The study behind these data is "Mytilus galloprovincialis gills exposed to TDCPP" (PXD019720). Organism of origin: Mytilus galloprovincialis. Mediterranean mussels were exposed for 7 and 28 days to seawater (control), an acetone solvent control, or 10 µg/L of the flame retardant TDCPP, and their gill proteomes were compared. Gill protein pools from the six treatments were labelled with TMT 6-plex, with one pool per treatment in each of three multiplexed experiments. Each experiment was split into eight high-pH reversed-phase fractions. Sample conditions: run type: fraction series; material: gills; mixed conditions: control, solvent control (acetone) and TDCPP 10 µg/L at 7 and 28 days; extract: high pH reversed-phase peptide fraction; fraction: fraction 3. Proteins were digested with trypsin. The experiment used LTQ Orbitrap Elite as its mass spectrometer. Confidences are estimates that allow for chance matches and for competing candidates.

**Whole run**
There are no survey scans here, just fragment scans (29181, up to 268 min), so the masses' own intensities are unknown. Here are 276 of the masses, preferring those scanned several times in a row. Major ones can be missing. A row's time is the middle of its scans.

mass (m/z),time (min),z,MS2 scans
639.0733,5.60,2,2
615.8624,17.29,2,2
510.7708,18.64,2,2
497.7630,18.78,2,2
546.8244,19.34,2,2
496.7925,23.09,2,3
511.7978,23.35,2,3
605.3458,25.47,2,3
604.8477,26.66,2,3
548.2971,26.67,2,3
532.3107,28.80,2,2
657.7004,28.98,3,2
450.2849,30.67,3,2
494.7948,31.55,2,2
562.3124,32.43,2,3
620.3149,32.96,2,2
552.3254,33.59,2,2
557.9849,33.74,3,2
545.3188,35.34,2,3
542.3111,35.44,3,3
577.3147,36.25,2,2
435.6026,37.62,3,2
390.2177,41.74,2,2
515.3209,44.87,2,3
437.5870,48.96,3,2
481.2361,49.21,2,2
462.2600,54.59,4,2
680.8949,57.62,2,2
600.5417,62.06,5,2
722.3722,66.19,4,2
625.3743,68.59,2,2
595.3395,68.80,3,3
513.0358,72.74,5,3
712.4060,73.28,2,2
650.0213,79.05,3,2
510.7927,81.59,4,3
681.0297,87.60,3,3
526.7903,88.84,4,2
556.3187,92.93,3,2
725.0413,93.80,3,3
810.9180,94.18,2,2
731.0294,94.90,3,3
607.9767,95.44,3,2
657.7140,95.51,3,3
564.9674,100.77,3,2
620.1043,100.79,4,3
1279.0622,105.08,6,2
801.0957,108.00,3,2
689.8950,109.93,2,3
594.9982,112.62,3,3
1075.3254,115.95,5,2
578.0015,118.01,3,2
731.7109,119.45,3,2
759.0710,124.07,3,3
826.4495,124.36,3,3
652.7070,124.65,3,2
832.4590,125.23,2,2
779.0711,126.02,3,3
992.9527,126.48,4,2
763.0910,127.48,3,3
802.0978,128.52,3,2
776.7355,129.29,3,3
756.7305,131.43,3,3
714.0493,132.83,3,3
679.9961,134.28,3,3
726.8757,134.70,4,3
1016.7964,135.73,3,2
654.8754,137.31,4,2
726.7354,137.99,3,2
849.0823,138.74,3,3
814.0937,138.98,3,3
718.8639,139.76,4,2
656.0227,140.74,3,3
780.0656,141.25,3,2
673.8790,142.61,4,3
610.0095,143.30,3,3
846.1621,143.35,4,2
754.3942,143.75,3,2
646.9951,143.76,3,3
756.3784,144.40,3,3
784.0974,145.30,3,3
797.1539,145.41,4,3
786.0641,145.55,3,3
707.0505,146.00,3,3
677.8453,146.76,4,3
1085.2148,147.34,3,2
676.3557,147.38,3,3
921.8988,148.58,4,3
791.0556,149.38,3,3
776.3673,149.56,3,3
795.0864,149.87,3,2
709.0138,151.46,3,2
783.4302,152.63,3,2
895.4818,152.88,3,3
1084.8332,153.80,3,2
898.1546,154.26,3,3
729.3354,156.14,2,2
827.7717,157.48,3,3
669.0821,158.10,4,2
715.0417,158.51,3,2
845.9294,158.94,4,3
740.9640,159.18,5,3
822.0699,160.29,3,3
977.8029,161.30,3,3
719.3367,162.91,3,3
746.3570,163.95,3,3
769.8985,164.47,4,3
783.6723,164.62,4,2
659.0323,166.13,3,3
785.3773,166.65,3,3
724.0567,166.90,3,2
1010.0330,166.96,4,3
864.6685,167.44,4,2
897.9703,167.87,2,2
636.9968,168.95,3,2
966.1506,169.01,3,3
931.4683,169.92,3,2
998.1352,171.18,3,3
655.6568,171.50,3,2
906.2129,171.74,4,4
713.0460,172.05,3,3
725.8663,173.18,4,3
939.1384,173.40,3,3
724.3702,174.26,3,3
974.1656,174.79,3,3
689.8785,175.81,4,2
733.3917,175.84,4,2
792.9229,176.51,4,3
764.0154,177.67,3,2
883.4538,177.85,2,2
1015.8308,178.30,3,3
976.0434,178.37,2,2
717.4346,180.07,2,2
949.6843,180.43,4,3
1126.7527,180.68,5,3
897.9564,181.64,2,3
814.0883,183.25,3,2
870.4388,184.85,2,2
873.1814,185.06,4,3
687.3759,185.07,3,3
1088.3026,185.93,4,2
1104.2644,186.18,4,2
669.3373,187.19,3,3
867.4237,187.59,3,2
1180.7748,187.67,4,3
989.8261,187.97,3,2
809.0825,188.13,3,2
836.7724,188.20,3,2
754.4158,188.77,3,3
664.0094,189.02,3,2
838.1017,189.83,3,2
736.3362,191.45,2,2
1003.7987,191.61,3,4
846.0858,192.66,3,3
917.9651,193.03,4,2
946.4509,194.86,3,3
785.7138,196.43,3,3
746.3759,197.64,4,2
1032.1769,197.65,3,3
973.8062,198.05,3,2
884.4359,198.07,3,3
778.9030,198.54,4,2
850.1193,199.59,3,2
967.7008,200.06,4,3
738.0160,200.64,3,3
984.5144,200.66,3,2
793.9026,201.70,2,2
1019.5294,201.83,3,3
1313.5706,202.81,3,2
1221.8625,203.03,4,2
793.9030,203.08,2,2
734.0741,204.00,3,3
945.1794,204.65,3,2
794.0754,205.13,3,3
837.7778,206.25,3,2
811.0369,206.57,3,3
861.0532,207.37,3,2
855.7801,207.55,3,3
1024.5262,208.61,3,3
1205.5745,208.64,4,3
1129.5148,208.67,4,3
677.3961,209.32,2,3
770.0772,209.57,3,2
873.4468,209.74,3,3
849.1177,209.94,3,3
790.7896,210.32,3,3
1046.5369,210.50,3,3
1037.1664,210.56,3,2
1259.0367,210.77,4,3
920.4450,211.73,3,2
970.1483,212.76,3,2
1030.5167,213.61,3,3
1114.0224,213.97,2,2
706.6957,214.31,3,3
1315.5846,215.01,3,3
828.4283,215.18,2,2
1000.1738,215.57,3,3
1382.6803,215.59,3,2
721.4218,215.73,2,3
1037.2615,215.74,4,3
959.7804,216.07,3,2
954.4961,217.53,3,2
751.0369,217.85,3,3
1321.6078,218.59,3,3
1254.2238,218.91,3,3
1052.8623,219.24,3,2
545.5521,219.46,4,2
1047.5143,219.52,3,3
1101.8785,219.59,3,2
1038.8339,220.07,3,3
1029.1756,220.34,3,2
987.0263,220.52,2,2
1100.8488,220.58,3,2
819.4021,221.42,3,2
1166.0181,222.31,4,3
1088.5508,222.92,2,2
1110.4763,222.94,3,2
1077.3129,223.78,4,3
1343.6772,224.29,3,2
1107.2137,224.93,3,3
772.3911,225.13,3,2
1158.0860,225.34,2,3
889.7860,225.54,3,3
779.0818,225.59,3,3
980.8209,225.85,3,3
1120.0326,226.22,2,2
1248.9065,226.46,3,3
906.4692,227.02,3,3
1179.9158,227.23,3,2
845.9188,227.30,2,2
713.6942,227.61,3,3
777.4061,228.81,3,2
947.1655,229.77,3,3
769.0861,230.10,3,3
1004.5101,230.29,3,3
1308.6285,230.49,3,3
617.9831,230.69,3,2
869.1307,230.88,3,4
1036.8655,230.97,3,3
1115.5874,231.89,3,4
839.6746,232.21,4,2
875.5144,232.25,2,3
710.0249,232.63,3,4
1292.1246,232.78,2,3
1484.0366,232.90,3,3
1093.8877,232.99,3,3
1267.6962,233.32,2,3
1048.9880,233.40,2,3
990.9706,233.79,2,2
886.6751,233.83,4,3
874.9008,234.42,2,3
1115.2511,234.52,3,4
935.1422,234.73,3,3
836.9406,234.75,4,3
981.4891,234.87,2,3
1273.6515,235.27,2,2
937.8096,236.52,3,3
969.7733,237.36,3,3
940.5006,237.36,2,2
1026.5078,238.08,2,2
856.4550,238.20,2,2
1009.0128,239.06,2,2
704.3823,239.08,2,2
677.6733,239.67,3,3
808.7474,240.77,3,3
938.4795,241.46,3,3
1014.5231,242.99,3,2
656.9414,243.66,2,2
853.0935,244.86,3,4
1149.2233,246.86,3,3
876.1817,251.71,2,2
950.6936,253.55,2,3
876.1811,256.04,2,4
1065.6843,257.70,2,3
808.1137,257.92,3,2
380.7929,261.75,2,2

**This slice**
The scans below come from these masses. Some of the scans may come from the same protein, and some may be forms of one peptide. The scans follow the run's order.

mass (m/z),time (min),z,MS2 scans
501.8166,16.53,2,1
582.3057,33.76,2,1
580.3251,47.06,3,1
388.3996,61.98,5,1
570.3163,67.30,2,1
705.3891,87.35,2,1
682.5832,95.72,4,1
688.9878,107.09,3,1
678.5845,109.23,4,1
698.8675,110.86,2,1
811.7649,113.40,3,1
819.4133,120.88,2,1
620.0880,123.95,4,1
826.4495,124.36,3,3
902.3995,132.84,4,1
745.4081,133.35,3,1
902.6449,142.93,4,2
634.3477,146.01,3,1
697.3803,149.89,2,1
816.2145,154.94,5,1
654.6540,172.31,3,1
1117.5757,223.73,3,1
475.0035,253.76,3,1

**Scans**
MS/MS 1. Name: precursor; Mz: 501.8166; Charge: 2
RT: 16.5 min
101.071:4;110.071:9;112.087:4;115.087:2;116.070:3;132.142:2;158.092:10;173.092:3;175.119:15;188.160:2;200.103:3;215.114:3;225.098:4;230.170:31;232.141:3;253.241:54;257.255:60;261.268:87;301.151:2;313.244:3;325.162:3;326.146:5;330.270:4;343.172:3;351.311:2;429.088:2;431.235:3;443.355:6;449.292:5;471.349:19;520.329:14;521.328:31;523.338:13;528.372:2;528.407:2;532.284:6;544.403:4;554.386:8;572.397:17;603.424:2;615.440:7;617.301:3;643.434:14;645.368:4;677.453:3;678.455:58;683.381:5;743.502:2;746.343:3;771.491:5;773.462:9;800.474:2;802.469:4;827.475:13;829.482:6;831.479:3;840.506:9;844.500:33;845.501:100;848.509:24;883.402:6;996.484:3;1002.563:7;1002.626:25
Peak annotations: y1 (175.119); y2 (232.141); y4 (431.235); y5 (532.284); y6 (645.368); b2 (471.349); b3 (572.397); b4 (643.434); b5 (771.491); y1-NH3 (158.092); y2-NH3 (215.114); y3-NH3 (343.172); b3-H2O (554.386); a1 (330.270); a2 (443.355); a3 (544.403); a4 (615.440); a5 (743.502); precursor (1002.626); immonium Q (101.071); immonium R-NH3 (112.087); whole tag (230.170)
ID: K[TMT6plex]LTAQGR (probable, 85%)
From: Small ribosomal subunit protein eS19 (MGAL_10B044516, A0A8B6HL62)

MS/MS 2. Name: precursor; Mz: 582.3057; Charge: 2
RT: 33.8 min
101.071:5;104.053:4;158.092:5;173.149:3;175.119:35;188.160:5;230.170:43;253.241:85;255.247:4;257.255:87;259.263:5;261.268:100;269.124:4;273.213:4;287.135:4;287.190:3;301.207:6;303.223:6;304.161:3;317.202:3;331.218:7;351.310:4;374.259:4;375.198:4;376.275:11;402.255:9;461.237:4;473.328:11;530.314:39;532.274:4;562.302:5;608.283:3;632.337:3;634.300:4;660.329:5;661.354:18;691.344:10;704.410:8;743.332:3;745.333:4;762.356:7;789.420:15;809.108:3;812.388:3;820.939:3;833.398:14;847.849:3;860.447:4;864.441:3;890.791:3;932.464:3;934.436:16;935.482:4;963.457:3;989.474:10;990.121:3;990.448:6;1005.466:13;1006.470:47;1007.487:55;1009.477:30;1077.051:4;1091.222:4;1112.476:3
Peak annotations: y1 (175.119); y2 (304.161); y3 (375.198); y5 (634.300); y6 (762.356); y7 (833.398); b1 (331.218); b2 (402.255); b3 (530.314); b4 (661.354); b5 (789.420); b6 (860.447); y1-NH3 (158.092); y2-NH3 (287.135); y6-NH3 (745.333); a1 (303.223); a2 (374.259); immonium Q (101.071); immonium M (104.053); whole tag (230.170)
ID: [TMT6plex]-TAQMQAER (secure, 99%)
From: Rootletin (MGAL_10B045041, A0A8B6DSH5)

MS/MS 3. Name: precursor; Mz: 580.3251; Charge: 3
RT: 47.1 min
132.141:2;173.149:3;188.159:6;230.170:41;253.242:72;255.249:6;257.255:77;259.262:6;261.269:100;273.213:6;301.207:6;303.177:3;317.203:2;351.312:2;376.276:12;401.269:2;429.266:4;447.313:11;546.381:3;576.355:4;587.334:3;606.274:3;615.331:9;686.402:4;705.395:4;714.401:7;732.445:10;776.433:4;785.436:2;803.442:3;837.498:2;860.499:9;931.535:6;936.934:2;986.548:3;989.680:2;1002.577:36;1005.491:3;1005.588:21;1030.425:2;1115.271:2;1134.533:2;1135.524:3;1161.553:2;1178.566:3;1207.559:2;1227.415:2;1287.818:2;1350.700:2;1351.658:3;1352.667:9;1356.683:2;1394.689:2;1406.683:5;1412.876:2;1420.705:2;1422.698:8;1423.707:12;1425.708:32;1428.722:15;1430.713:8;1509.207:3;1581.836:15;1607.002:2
Peak annotations: y1 (376.276); y2 (447.313); y3 (576.355); y4 (705.395); y5 (776.433); b1 (317.203); b3 (606.274); whole tag (230.170)
ID: [TMT6plex]-SEC[Carbamidomethyl]K[TMT6plex]AEEAK[TMT6plex] (probable, 90%)
From: Dynein axonemal light chain 1 (MGAL_10B006083, A0A8B6GI86)

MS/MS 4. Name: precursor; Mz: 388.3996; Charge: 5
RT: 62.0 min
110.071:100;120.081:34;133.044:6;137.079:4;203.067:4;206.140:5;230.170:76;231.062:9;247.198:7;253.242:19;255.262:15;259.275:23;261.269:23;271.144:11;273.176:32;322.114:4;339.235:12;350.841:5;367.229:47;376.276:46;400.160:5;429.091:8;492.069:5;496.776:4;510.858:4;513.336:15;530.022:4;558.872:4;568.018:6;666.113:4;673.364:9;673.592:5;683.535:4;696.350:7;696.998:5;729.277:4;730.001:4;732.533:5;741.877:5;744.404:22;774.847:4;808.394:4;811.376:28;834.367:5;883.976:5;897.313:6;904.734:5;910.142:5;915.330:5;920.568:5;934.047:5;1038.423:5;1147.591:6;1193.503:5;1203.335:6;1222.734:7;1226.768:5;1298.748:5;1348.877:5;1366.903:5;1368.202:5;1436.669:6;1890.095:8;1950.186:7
Peak annotations: y1 (376.276); y2 (513.336); y3 (673.364); y4 (744.404); b1 (367.229); b4 (696.350); b5 (811.376); a1 (339.235); int(DD-CO) (203.067); int(DD) (231.062); int(DFH) (400.160); immonium H (110.071); immonium F (120.081); immonium C(cam) (133.044); whole tag (230.170)
ID: [TMT6plex]-HVDDDFHVAC[Carbamidomethyl]HK[TMT6plex] (secure, 99%)
From: Fibronectin type-III domain-containing protein (MGAL_10B018343, A0A8B6G0F8)

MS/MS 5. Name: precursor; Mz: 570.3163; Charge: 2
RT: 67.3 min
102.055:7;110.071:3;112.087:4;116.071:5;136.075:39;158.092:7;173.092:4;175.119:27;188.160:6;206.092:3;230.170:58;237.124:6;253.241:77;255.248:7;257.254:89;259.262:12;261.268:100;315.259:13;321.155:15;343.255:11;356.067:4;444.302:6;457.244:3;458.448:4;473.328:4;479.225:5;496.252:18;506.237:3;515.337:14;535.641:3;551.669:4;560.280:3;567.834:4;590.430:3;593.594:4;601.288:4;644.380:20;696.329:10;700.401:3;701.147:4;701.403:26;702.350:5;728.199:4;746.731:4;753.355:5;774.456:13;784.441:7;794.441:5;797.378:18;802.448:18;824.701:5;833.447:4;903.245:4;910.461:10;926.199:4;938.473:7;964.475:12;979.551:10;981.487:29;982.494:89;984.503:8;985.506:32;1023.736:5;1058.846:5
Peak annotations: y1 (175.119); y4 (496.252); y6 (696.329); y7 (797.378); b1 (343.255); b2 (444.302); b3 (515.337); b4 (644.380); b5 (701.403); b6 (802.448); y1-NH3 (158.092); y2-NH3 (321.155); y4-NH3 (479.225); b6-H2O (784.441); a1 (315.259); a6 (774.456); immonium E (102.055); immonium R-NH3 (112.087); immonium Y (136.075); whole tag (230.170)
ID: [TMT6plex]-LTAEGTYR (secure, 99%)
From: Dynein axonemal light chain 1 (MGAL_10B006083, A0A8B6GI86)

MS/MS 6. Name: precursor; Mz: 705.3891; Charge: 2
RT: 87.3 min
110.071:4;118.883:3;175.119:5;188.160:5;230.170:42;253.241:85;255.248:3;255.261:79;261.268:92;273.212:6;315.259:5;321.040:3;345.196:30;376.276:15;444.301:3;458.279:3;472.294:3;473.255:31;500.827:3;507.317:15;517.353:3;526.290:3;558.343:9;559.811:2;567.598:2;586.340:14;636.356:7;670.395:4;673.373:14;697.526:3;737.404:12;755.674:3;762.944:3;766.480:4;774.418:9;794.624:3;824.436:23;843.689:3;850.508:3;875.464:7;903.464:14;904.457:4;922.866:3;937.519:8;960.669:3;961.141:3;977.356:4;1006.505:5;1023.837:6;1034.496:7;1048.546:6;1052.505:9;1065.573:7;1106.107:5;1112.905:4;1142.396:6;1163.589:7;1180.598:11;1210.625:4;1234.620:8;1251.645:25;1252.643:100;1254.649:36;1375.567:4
Peak annotations: y1 (376.276); y2 (507.317); y3 (636.356); y4 (737.404); y5 (824.436); y6 (937.519); y7 (1065.573); b1 (345.196); b2 (473.255); b3 (586.340); b4 (673.373); b5 (774.418); b6 (903.464); b7 (1034.496); y7-NH3 (1048.546); a3 (558.343); a6 (875.464); a7 (1006.505); whole tag (230.170)
ID: [TMT6plex]-DQLSTEMK[TMT6plex] (secure, 99%)
From: Rootletin (MGAL_10B045041, A0A8B6DSH5)

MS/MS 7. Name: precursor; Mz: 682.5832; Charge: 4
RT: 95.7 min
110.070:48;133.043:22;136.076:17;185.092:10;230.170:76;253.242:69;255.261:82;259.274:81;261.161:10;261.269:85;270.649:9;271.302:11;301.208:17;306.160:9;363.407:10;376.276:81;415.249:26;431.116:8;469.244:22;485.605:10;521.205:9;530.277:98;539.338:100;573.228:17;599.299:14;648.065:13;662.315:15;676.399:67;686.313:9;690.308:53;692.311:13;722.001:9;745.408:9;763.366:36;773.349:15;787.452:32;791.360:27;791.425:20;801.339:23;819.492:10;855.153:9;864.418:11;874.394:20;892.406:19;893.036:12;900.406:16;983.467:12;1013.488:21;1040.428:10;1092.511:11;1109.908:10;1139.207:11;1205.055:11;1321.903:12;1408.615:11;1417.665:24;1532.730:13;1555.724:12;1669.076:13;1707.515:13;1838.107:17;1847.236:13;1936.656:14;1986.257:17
Peak annotations: y1 (376.276); y2 (539.338); y3 (676.399); y4 (791.425); y7 (1092.511); b1 (301.208); b3 (415.249); b4 (530.277); b5 (690.308); b6 (791.360); b7 (892.406); y19-H2O(2+) (1205.055); b6-H2O (773.349); b7-H2O (874.394); a5 (662.315); a6 (763.366); immonium H (110.070); immonium C(cam) (133.043); immonium Y (136.076); whole tag (230.170)
ID: [TMT6plex]-AGGDC[Carbamidomethyl]TTM[Oxidation]LVLDREGDDHYK[TMT6plex] (secure, 99%)
From: Na(+)/H(+) exchange regulatory cofactor NHE-RF1 (MGAL_10B090183, A0A8B6EU84)

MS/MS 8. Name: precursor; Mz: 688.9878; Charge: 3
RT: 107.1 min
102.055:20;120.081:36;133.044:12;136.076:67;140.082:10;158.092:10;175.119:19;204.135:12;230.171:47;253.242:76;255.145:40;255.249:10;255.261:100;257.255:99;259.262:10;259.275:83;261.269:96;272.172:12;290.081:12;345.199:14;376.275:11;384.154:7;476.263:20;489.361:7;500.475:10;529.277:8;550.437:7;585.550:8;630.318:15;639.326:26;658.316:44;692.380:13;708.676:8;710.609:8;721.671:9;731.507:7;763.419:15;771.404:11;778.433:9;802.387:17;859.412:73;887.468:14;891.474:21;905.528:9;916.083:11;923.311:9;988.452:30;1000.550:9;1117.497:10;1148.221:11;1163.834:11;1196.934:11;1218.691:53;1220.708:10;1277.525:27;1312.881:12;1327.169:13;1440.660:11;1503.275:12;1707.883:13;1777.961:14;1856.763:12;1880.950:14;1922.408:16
Peak annotations: y1 (175.119); y2 (272.172); y4 (476.263); y5 (639.326); y6 (802.387); y7 (859.412); y8 (988.452); y9 (1117.497); y10 (1277.525); y1-NH3 (158.092); y2-NH3 (255.145); b2-NH3 (529.277); b3-NH3 (658.316); b4-NH3 (771.404); int(GYY) (384.154); immonium E (102.055); immonium F (120.081); immonium C(cam) (133.044); immonium Y (136.076); whole tag (230.171)
ID: [TMT6plex]-RC[Carbamidomethyl]ELC[Carbamidomethyl]EEGYYGFPR (secure, 99%)
From: Laminin, alpha 3/5 (MGAL_10B077704, A0A8B6G9Q8)

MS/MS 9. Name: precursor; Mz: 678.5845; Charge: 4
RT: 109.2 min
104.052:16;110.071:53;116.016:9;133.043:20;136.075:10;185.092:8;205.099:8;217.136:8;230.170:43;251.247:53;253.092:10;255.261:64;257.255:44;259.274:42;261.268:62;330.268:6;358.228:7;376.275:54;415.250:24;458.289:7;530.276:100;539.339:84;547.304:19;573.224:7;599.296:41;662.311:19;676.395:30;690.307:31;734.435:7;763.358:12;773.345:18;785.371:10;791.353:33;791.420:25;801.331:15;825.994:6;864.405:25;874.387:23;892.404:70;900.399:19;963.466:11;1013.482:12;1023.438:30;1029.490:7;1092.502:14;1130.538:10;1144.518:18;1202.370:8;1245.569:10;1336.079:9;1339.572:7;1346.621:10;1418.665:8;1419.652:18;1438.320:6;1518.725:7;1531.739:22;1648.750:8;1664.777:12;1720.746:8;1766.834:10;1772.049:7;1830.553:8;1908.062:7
Against scan 7, the neutral mass is about 15.99 Da lighter. Shared peaks include scan 7's b5, b6, b7, y1, y2, y3, y4 and y7.
Peak annotations: y1 (376.275); y2 (539.339); y3 (676.395); y4 (791.420); y6 (963.466); y7 (1092.502); y18(3+) (785.371); b2 (358.228); b3 (415.250); b4 (530.276); b5 (690.307); b6 (791.353); b7 (892.404); b8 (1023.438); y9-NH3 (1346.621); b6-H2O (773.345); b7-H2O (874.387); a5 (662.311); a6 (763.358); a7 (864.405); int(DH) (253.092); immonium M (104.052); immonium H (110.071); immonium C(cam) (133.043); immonium Y (136.075); whole tag (230.170)
ID: [TMT6plex]-AGGDC[Carbamidomethyl]TTMLVLDREGDDHYK[TMT6plex] (secure, 99%)
From: Na(+)/H(+) exchange regulatory cofactor NHE-RF1 (MGAL_10B090183, A0A8B6EU84)

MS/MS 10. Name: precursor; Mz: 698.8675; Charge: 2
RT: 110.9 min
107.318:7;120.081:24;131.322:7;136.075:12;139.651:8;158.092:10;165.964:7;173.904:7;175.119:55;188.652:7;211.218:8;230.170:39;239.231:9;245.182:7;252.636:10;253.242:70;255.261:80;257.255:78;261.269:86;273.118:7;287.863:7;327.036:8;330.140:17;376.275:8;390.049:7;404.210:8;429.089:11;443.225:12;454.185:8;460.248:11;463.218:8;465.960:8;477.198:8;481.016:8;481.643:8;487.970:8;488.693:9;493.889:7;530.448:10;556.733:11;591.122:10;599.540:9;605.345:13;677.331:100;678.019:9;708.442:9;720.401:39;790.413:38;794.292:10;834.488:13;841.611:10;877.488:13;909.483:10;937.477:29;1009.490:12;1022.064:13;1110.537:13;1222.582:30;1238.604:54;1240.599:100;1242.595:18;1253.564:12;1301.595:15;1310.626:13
Peak annotations: y1 (175.119); y4 (460.248); y6 (720.401); y9 (1009.490); y10 (1110.537); b5 (677.331); b6 (790.413); b7 (937.477); y1-NH3 (158.092); y2-NH3 (273.118); y3-NH3 (330.140); y4-NH3 (443.225); a7 (909.483); int(SDLF) (463.218); immonium F (120.081); whole tag (230.170)
ID: [TMT6plex]-GTSSDLFLGDR (secure, 99%)
From: Fibronectin type-III domain-containing protein (MGAL_10B018343, A0A8B6G0F8)

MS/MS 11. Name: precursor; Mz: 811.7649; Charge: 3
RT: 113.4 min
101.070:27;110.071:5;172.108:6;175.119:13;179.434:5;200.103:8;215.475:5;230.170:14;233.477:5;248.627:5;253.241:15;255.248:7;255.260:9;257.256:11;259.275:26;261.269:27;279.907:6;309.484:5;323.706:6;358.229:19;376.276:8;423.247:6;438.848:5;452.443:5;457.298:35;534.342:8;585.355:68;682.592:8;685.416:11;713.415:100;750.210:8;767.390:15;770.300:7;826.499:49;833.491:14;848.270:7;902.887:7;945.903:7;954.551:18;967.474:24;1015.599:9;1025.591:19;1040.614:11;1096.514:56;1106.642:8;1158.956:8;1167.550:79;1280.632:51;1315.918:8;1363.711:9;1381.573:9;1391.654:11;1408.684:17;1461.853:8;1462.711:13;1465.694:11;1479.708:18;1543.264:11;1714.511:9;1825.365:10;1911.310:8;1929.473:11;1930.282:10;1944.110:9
Peak annotations: y1 (175.119); y6 (767.390); y8 (967.474); y9 (1096.514); y10 (1167.550); y11 (1280.632); y12 (1408.684); b1 (358.229); b2 (457.298); b3 (585.355); b4 (713.415); b5 (826.499); b6 (954.551); b7 (1025.591); y12-NH3 (1391.654); y13-NH3 (1462.711); a4 (685.416); int(QA-CO) (172.108); int(QA) (200.103); immonium Q (101.070); immonium H (110.071); whole tag (230.170)
ID: [TMT6plex]-QVQQLQAQLAEAEQQHAQR (secure, 99%)
From: Rootletin (MGAL_10B045041, A0A8B6DSH5)

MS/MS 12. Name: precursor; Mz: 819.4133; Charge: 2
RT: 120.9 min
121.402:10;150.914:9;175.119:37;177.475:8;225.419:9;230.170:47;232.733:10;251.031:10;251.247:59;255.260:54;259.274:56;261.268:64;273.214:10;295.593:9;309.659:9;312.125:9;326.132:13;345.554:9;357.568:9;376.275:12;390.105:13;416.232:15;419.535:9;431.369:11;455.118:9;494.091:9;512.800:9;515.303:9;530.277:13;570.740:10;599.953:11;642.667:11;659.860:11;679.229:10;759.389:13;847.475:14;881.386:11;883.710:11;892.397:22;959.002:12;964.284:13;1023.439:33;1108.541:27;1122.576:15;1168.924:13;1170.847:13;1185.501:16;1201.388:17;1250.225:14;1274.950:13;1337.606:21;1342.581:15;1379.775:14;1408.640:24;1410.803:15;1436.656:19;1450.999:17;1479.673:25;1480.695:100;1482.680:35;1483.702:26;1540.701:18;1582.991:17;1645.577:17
Against scan 9, the neutral mass is about 1073.50 Da lighter. The peaks in common include that scan's b4, b7 and b8.
Peak annotations: y1 (175.119); y7 (847.475); y9 (1108.541); y12 (1337.606); b4 (530.277); b7 (892.397); b8 (1023.439); a1 (273.214); whole tag (230.170)
ID: [TMT6plex]-AGGDC[Carbamidomethyl]TTMLVLDR (probable, 90%)
From: Na(+)/H(+) exchange regulatory cofactor NHE-RF1 (MGAL_10B090183, A0A8B6EU84)

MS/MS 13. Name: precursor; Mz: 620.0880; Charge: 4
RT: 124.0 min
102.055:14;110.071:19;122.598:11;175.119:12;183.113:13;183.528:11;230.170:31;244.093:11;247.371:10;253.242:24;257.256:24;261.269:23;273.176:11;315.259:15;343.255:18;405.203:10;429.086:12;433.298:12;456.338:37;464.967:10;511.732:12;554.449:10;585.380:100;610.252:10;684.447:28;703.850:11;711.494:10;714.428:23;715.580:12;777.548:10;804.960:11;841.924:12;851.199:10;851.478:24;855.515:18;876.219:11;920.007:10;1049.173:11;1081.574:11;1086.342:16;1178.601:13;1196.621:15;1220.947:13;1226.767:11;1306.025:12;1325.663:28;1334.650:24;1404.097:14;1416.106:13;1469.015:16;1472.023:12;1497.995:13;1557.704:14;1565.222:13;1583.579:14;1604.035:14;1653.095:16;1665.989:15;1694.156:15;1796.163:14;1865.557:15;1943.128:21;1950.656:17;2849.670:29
Peak annotations: y1 (175.119); y6 (714.428); y7 (851.478); y9 (1081.574); b1 (343.255); b2 (456.338); b3 (585.380); b4 (684.447); b6 (855.515); y10-NH3 (1178.601); a1 (315.259); immonium E (102.055); immonium H (110.071); whole tag (230.170)
ID: [TMT6plex]-ILEVNGANIENETHQQVIAR (probable, 90%)
From: Na(+)/H(+) exchange regulatory cofactor NHE-RF1 (MGAL_10B090183, A0A8B6EU84)

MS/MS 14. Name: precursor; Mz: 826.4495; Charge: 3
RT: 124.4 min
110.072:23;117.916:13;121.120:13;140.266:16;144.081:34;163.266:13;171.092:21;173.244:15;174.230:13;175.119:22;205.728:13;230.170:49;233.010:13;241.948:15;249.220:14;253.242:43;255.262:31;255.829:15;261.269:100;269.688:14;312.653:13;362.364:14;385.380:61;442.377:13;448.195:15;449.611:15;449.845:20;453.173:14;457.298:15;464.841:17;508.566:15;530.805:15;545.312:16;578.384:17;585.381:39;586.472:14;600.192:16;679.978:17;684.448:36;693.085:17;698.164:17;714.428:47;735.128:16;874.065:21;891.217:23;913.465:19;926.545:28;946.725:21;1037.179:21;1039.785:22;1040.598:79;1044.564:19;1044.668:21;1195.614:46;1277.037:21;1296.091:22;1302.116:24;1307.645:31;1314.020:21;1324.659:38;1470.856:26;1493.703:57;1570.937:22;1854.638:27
Same neutral mass as scan 13, in a different charge state and at about the same time. Recurring here: that scan's b3, b4, y1 and y6.
Peak annotations: y1 (175.119); y6 (714.428); y10 (1195.614); y11 (1324.659); b3 (585.381); b4 (684.448); b7 (926.545); b8 (1040.598); y11-NH3 (1307.645); immonium H (110.072); whole tag (230.170)
ID: [TMT6plex]-ILEVNGANIENETHQQVIAR (probable, 90%)
From: Na(+)/H(+) exchange regulatory cofactor NHE-RF1 (MGAL_10B090183, A0A8B6EU84)

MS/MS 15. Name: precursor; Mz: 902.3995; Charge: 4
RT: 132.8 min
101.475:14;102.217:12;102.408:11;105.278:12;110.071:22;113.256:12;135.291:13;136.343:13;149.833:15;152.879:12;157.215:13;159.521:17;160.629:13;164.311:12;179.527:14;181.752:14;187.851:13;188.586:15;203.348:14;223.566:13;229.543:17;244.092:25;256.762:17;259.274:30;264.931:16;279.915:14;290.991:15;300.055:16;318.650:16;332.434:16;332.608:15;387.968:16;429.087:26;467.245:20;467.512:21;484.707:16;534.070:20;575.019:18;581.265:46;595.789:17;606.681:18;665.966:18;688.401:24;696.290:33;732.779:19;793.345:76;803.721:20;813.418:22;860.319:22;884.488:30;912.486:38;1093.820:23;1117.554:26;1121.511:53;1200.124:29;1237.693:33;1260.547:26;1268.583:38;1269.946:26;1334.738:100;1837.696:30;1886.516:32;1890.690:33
Peak annotations: y5 (581.265); y6 (696.290); y7 (793.345); y11 (1121.511); y12 (1268.583); b6 (813.418); b7 (912.486); a7 (884.488); immonium H (110.071)
ID: [TMT6plex]-GFANGHVHWDDEDSNNENAFGGTLPDGEYGR (uncertain, 60%)
From: Apextrin C-terminal domain-containing protein (MGAL_10B026679, A0A8B6EPD9), if the peptide is right

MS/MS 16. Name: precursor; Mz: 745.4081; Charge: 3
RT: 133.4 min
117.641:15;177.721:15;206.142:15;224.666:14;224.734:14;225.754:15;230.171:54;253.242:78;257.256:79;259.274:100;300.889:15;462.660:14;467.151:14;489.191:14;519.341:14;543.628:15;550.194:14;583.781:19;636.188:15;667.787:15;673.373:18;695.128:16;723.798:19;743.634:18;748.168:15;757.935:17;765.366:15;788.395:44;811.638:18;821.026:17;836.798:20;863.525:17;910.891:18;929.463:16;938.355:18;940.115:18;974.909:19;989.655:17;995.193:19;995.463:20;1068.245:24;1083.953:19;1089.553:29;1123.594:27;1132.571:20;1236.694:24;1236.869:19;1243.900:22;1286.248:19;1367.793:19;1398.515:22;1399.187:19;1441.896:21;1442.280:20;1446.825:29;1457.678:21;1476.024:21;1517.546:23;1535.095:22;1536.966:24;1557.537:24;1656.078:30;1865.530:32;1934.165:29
Peak annotations: y5 (863.525); y7 (1123.594); y8 (1236.694); y10 (1446.825); b4 (673.373); b5 (788.395); whole tag (230.171)
ID: [TMT6plex]-DQSLDPLIMETETRK[TMT6plex] (probable, 90%)
From: Rootletin (MGAL_10B045041, A0A8B6DSH5)

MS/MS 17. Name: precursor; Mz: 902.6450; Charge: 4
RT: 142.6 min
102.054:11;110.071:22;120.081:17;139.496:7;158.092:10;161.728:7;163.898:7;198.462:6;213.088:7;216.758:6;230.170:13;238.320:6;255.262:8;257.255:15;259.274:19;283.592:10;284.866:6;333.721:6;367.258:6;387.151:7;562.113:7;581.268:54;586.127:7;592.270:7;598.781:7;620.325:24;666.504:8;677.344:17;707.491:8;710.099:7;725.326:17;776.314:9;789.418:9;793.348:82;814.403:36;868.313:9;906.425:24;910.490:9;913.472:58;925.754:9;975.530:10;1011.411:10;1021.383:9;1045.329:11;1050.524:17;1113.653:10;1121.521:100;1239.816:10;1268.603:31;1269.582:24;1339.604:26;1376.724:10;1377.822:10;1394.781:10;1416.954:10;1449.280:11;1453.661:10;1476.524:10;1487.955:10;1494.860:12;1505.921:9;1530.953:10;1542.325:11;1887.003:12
Peak annotations: y5 (581.268); y7 (793.348); y8 (906.425); y11 (1121.521); y12 (1268.603); y14 (1453.661); b4 (620.325); b5 (677.344); b6 (814.403); b7 (913.472); b8 (1050.524); y1-NH3 (158.092); y7-NH3 (776.314); b11-NH3(2+) (725.326); int(PD) (213.088); immonium E (102.054); immonium H (110.071); immonium F (120.081); whole tag (230.170)
ID: [TMT6plex]-GFAN[Deamidated]GHVHWDDEDSNNENAFGGTLPDGEYGR (probable, 85%)
From: Apextrin C-terminal domain-containing protein (MGAL_10B026679, A0A8B6EPD9)

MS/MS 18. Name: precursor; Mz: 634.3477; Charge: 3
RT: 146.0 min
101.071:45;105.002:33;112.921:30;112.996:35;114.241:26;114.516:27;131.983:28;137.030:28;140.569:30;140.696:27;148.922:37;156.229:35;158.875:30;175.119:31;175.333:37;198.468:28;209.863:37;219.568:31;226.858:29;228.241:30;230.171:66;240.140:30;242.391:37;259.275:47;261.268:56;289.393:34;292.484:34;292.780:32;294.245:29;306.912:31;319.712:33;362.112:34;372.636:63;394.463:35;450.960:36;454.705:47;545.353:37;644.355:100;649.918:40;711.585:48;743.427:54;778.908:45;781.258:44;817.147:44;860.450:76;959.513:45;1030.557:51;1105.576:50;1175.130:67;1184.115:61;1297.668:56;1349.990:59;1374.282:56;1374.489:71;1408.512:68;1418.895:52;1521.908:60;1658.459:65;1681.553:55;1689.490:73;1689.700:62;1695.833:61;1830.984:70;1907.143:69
Peak annotations: y1 (175.119); y7 (860.450); y8 (959.513); y9 (1030.557); b5 (644.355); b6 (743.427); y12-NH3 (1297.668); immonium Q (101.071); whole tag (230.171)
ID: [TMT6plex]-GVSNGVQAVEEITNVR (probable, 90%)
From: Na(+)/H(+) exchange regulatory cofactor NHE-RF1 (MGAL_10B090183, A0A8B6EU84)

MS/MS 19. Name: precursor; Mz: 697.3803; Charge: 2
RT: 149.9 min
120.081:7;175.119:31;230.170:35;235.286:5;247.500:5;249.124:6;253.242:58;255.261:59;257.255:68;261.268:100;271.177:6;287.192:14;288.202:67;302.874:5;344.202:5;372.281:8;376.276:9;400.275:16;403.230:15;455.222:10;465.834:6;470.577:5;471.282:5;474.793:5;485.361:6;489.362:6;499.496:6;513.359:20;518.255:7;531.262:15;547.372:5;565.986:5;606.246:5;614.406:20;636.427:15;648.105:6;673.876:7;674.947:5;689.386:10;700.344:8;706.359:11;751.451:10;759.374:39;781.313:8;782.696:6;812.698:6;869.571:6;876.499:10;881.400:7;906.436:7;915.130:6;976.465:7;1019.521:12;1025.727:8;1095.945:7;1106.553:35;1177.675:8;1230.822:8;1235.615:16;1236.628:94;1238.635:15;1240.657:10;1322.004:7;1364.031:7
Peak annotations: y1 (175.119); y2 (288.202); y3 (403.230); y4 (518.255); y7 (881.400); b1 (287.192); b2 (400.275); b3 (513.359); b4 (614.406); b6 (876.499); b8 (1106.553); y2-NH3 (271.177); y8-H2O (976.465); a2 (372.281); a3 (485.361); immonium F (120.081); whole tag (230.170)
ID: [TMT6plex]-GLITFDDDLR (secure, 99%)
From: Laminin, alpha 3/5 (MGAL_10B077704, A0A8B6G9Q8)
Likely also present: [TMT6plex]-DADLDFLK[TMT6plex], 2+, precursor 697.90. Ions: y1 (376.276); y2 (489.362); b3 (531.262); y3 (636.427); y4 (751.451); b5 (759.374); b6 (906.436); b7 (1019.521)

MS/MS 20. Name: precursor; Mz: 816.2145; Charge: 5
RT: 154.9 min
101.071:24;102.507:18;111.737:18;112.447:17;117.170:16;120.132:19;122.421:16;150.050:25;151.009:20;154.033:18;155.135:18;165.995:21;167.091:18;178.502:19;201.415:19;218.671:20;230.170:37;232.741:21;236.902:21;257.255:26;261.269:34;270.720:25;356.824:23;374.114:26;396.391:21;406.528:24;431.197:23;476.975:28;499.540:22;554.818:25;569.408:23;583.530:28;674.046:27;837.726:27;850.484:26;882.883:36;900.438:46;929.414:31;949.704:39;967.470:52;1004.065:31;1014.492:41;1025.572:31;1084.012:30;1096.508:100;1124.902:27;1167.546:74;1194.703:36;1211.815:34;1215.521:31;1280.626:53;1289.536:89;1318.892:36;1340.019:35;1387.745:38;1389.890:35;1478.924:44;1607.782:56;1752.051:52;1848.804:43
Against scan 11, this peptide measures about 1643.76 Da heavier. Recurring here: scan 11's y8, y9, y10 and y11.
Peak annotations: y8 (967.470); y9 (1096.508); y10 (1167.546); y11 (1280.626); y14 (1607.782); b8 (900.438); b11 (1289.536); immonium Q (101.071); whole tag (230.170)
ID: SLARLDEDNC[Carbamidomethyl]DLNK[TMT6plex]QVQQLQAQLAEAEQQHAQR (probable, 90%)
From: Rootletin (MGAL_10B045041, A0A8B6DSH5)

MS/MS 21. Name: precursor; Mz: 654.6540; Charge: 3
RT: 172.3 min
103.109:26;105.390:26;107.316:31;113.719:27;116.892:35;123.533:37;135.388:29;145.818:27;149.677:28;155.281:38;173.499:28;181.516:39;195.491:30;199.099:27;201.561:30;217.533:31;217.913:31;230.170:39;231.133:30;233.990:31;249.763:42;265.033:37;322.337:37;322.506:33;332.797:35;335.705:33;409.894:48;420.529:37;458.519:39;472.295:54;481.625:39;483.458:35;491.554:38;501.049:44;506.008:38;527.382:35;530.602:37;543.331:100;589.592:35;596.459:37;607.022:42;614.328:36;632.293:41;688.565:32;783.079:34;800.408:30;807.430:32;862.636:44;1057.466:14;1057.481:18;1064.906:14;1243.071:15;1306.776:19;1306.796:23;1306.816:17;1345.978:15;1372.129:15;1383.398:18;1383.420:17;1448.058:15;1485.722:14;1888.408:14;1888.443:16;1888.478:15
Peak annotations: y4 (614.328); y5 (800.408); b2 (472.295); b3 (543.331); whole tag (230.170)
ID: [TMT6plex]-ELAPYDEDWYYIR (probable, 90%)
From: Small ribosomal subunit protein eS19 (MGAL_10B044516, A0A8B6HL62)

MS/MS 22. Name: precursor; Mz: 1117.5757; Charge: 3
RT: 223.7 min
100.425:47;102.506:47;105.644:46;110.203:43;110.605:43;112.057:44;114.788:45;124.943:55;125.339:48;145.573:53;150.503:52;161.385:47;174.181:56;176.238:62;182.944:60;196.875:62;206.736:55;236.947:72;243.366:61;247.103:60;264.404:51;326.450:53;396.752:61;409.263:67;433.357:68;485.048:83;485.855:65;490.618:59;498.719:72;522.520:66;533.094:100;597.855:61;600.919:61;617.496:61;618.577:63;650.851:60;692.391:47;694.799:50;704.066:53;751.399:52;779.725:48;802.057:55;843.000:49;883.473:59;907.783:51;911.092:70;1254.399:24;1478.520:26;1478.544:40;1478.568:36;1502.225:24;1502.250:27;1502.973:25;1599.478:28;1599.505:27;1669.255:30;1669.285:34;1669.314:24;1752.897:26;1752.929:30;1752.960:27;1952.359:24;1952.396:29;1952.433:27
Peak annotations: none
ID: no reliable match

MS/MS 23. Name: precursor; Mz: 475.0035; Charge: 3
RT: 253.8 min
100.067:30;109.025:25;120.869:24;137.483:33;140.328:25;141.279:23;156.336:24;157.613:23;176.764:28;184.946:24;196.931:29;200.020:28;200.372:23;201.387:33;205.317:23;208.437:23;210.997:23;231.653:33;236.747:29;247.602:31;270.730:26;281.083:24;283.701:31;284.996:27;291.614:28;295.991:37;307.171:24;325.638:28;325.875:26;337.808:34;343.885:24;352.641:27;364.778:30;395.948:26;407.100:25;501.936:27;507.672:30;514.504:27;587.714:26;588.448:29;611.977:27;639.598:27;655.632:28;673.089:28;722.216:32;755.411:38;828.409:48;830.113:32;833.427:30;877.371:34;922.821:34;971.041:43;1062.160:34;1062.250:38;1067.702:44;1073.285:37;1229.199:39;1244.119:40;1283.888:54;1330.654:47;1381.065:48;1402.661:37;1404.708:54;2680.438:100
Peak annotations: none
ID: no confident match

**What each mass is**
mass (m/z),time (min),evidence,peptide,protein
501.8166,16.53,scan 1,K[TMT6plex]LTAQGR,Small ribosomal subunit protein eS19 (A0A8B6HL62)
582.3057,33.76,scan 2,[TMT6plex]-TAQMQAER,Rootletin (A0A8B6DSH5)
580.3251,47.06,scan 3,[TMT6plex]-SEC[Carbamidomethyl]K[TMT6plex]AEEAK[TMT6plex],Dynein axonemal light chain 1 (A0A8B6GI86)
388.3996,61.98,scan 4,[TMT6plex]-HVDDDFHVAC[Carbamidomethyl]HK[TMT6plex],Fibronectin type-III domain-containing protein (A0A8B6G0F8)
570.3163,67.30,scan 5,[TMT6plex]-LTAEGTYR,Dynein axonemal light chain 1 (A0A8B6GI86)
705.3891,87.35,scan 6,[TMT6plex]-DQLSTEMK[TMT6plex],Rootletin (A0A8B6DSH5)
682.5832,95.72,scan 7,[TMT6plex]-AGGDC[Carbamidomethyl]TTM[Oxidation]LVLDREGDDHYK[TMT6plex],Na(+)/H(+) exchange regulatory cofactor NHE-RF1 (A0A8B6EU84)
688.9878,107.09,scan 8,[TMT6plex]-RC[Carbamidomethyl]ELC[Carbamidomethyl]EEGYYGFPR,"Laminin, alpha 3/5 (A0A8B6G9Q8)"
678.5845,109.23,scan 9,[TMT6plex]-AGGDC[Carbamidomethyl]TTMLVLDREGDDHYK[TMT6plex],Na(+)/H(+) exchange regulatory cofactor NHE-RF1 (A0A8B6EU84)
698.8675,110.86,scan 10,[TMT6plex]-GTSSDLFLGDR,Fibronectin type-III domain-containing protein (A0A8B6G0F8)
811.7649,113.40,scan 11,[TMT6plex]-QVQQLQAQLAEAEQQHAQR,Rootletin (A0A8B6DSH5)
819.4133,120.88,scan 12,[TMT6plex]-AGGDC[Carbamidomethyl]TTMLVLDR,Na(+)/H(+) exchange regulatory cofactor NHE-RF1 (A0A8B6EU84)
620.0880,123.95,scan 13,[TMT6plex]-ILEVNGANIENETHQQVIAR,Na(+)/H(+) exchange regulatory cofactor NHE-RF1 (A0A8B6EU84)
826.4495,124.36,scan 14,[TMT6plex]-ILEVNGANIENETHQQVIAR,Na(+)/H(+) exchange regulatory cofactor NHE-RF1 (A0A8B6EU84)
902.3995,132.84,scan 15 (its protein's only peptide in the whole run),[TMT6plex]-GFANGHVHWDDEDSNNENAFGGTLPDGEYGR (uncertain),"Apextrin C-terminal domain-containing protein (A0A8B6EPD9), if the peptide is right (rests on one peptide)"
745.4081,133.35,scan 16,[TMT6plex]-DQSLDPLIMETETRK[TMT6plex],Rootletin (A0A8B6DSH5)
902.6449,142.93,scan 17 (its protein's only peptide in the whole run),[TMT6plex]-GFAN[Deamidated]GHVHWDDEDSNNENAFGGTLPDGEYGR,Apextrin C-terminal domain-containing protein (A0A8B6EPD9) (rests on one peptide)
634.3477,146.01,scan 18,[TMT6plex]-GVSNGVQAVEEITNVR,Na(+)/H(+) exchange regulatory cofactor NHE-RF1 (A0A8B6EU84)
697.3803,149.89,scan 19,[TMT6plex]-GLITFDDDLR,"Laminin, alpha 3/5 (A0A8B6G9Q8)"
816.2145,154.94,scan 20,SLARLDEDNC[Carbamidomethyl]DLNK[TMT6plex]QVQQLQAQLAEAEQQHAQR,Rootletin (A0A8B6DSH5)
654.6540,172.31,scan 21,[TMT6plex]-ELAPYDEDWYYIR,Small ribosomal subunit protein eS19 (A0A8B6HL62)
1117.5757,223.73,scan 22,unknown,-
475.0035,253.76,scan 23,unknown,-

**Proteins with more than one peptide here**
- Scans 1 and 21: 2 peptides of Small ribosomal subunit protein eS19 (MGAL_10B044516, A0A8B6HL62). These scans cover residues 43-55 and 122-128 of its 149 residues.
- Scans 2, 6, 11, 16 and 20: 5 peptides of Rootletin (MGAL_10B045041, A0A8B6DSH5). These scans cover residues 9-41, 62-69, 94-101 and 134-148 of its 201 residues.
- Scans 3 and 5: 2 peptides of Dynein axonemal light chain 1 (MGAL_10B006083, A0A8B6GI86). These scans cover residues 19-27 and 157-164 of its 190 residues.
- Scans 4 and 10: 2 peptides of Fibronectin type-III domain-containing protein (MGAL_10B018343, A0A8B6G0F8). These scans cover residues 615-625 and 930-941 of its 2164 residues.
- Scans 7, 9, 12, 13, 14 and 18: 4 peptides of Na(+)/H(+) exchange regulatory cofactor NHE-RF1 (MGAL_10B090183, A0A8B6EU84). These scans cover residues 244-263, 266-285 and 307-322 of its 531 residues.
- Scans 8 and 19: 2 peptides of Laminin, alpha 3/5 (MGAL_10B077704, A0A8B6G9Q8). These scans cover residues 1300-1309 and 1426-1439 of its 3651 residues.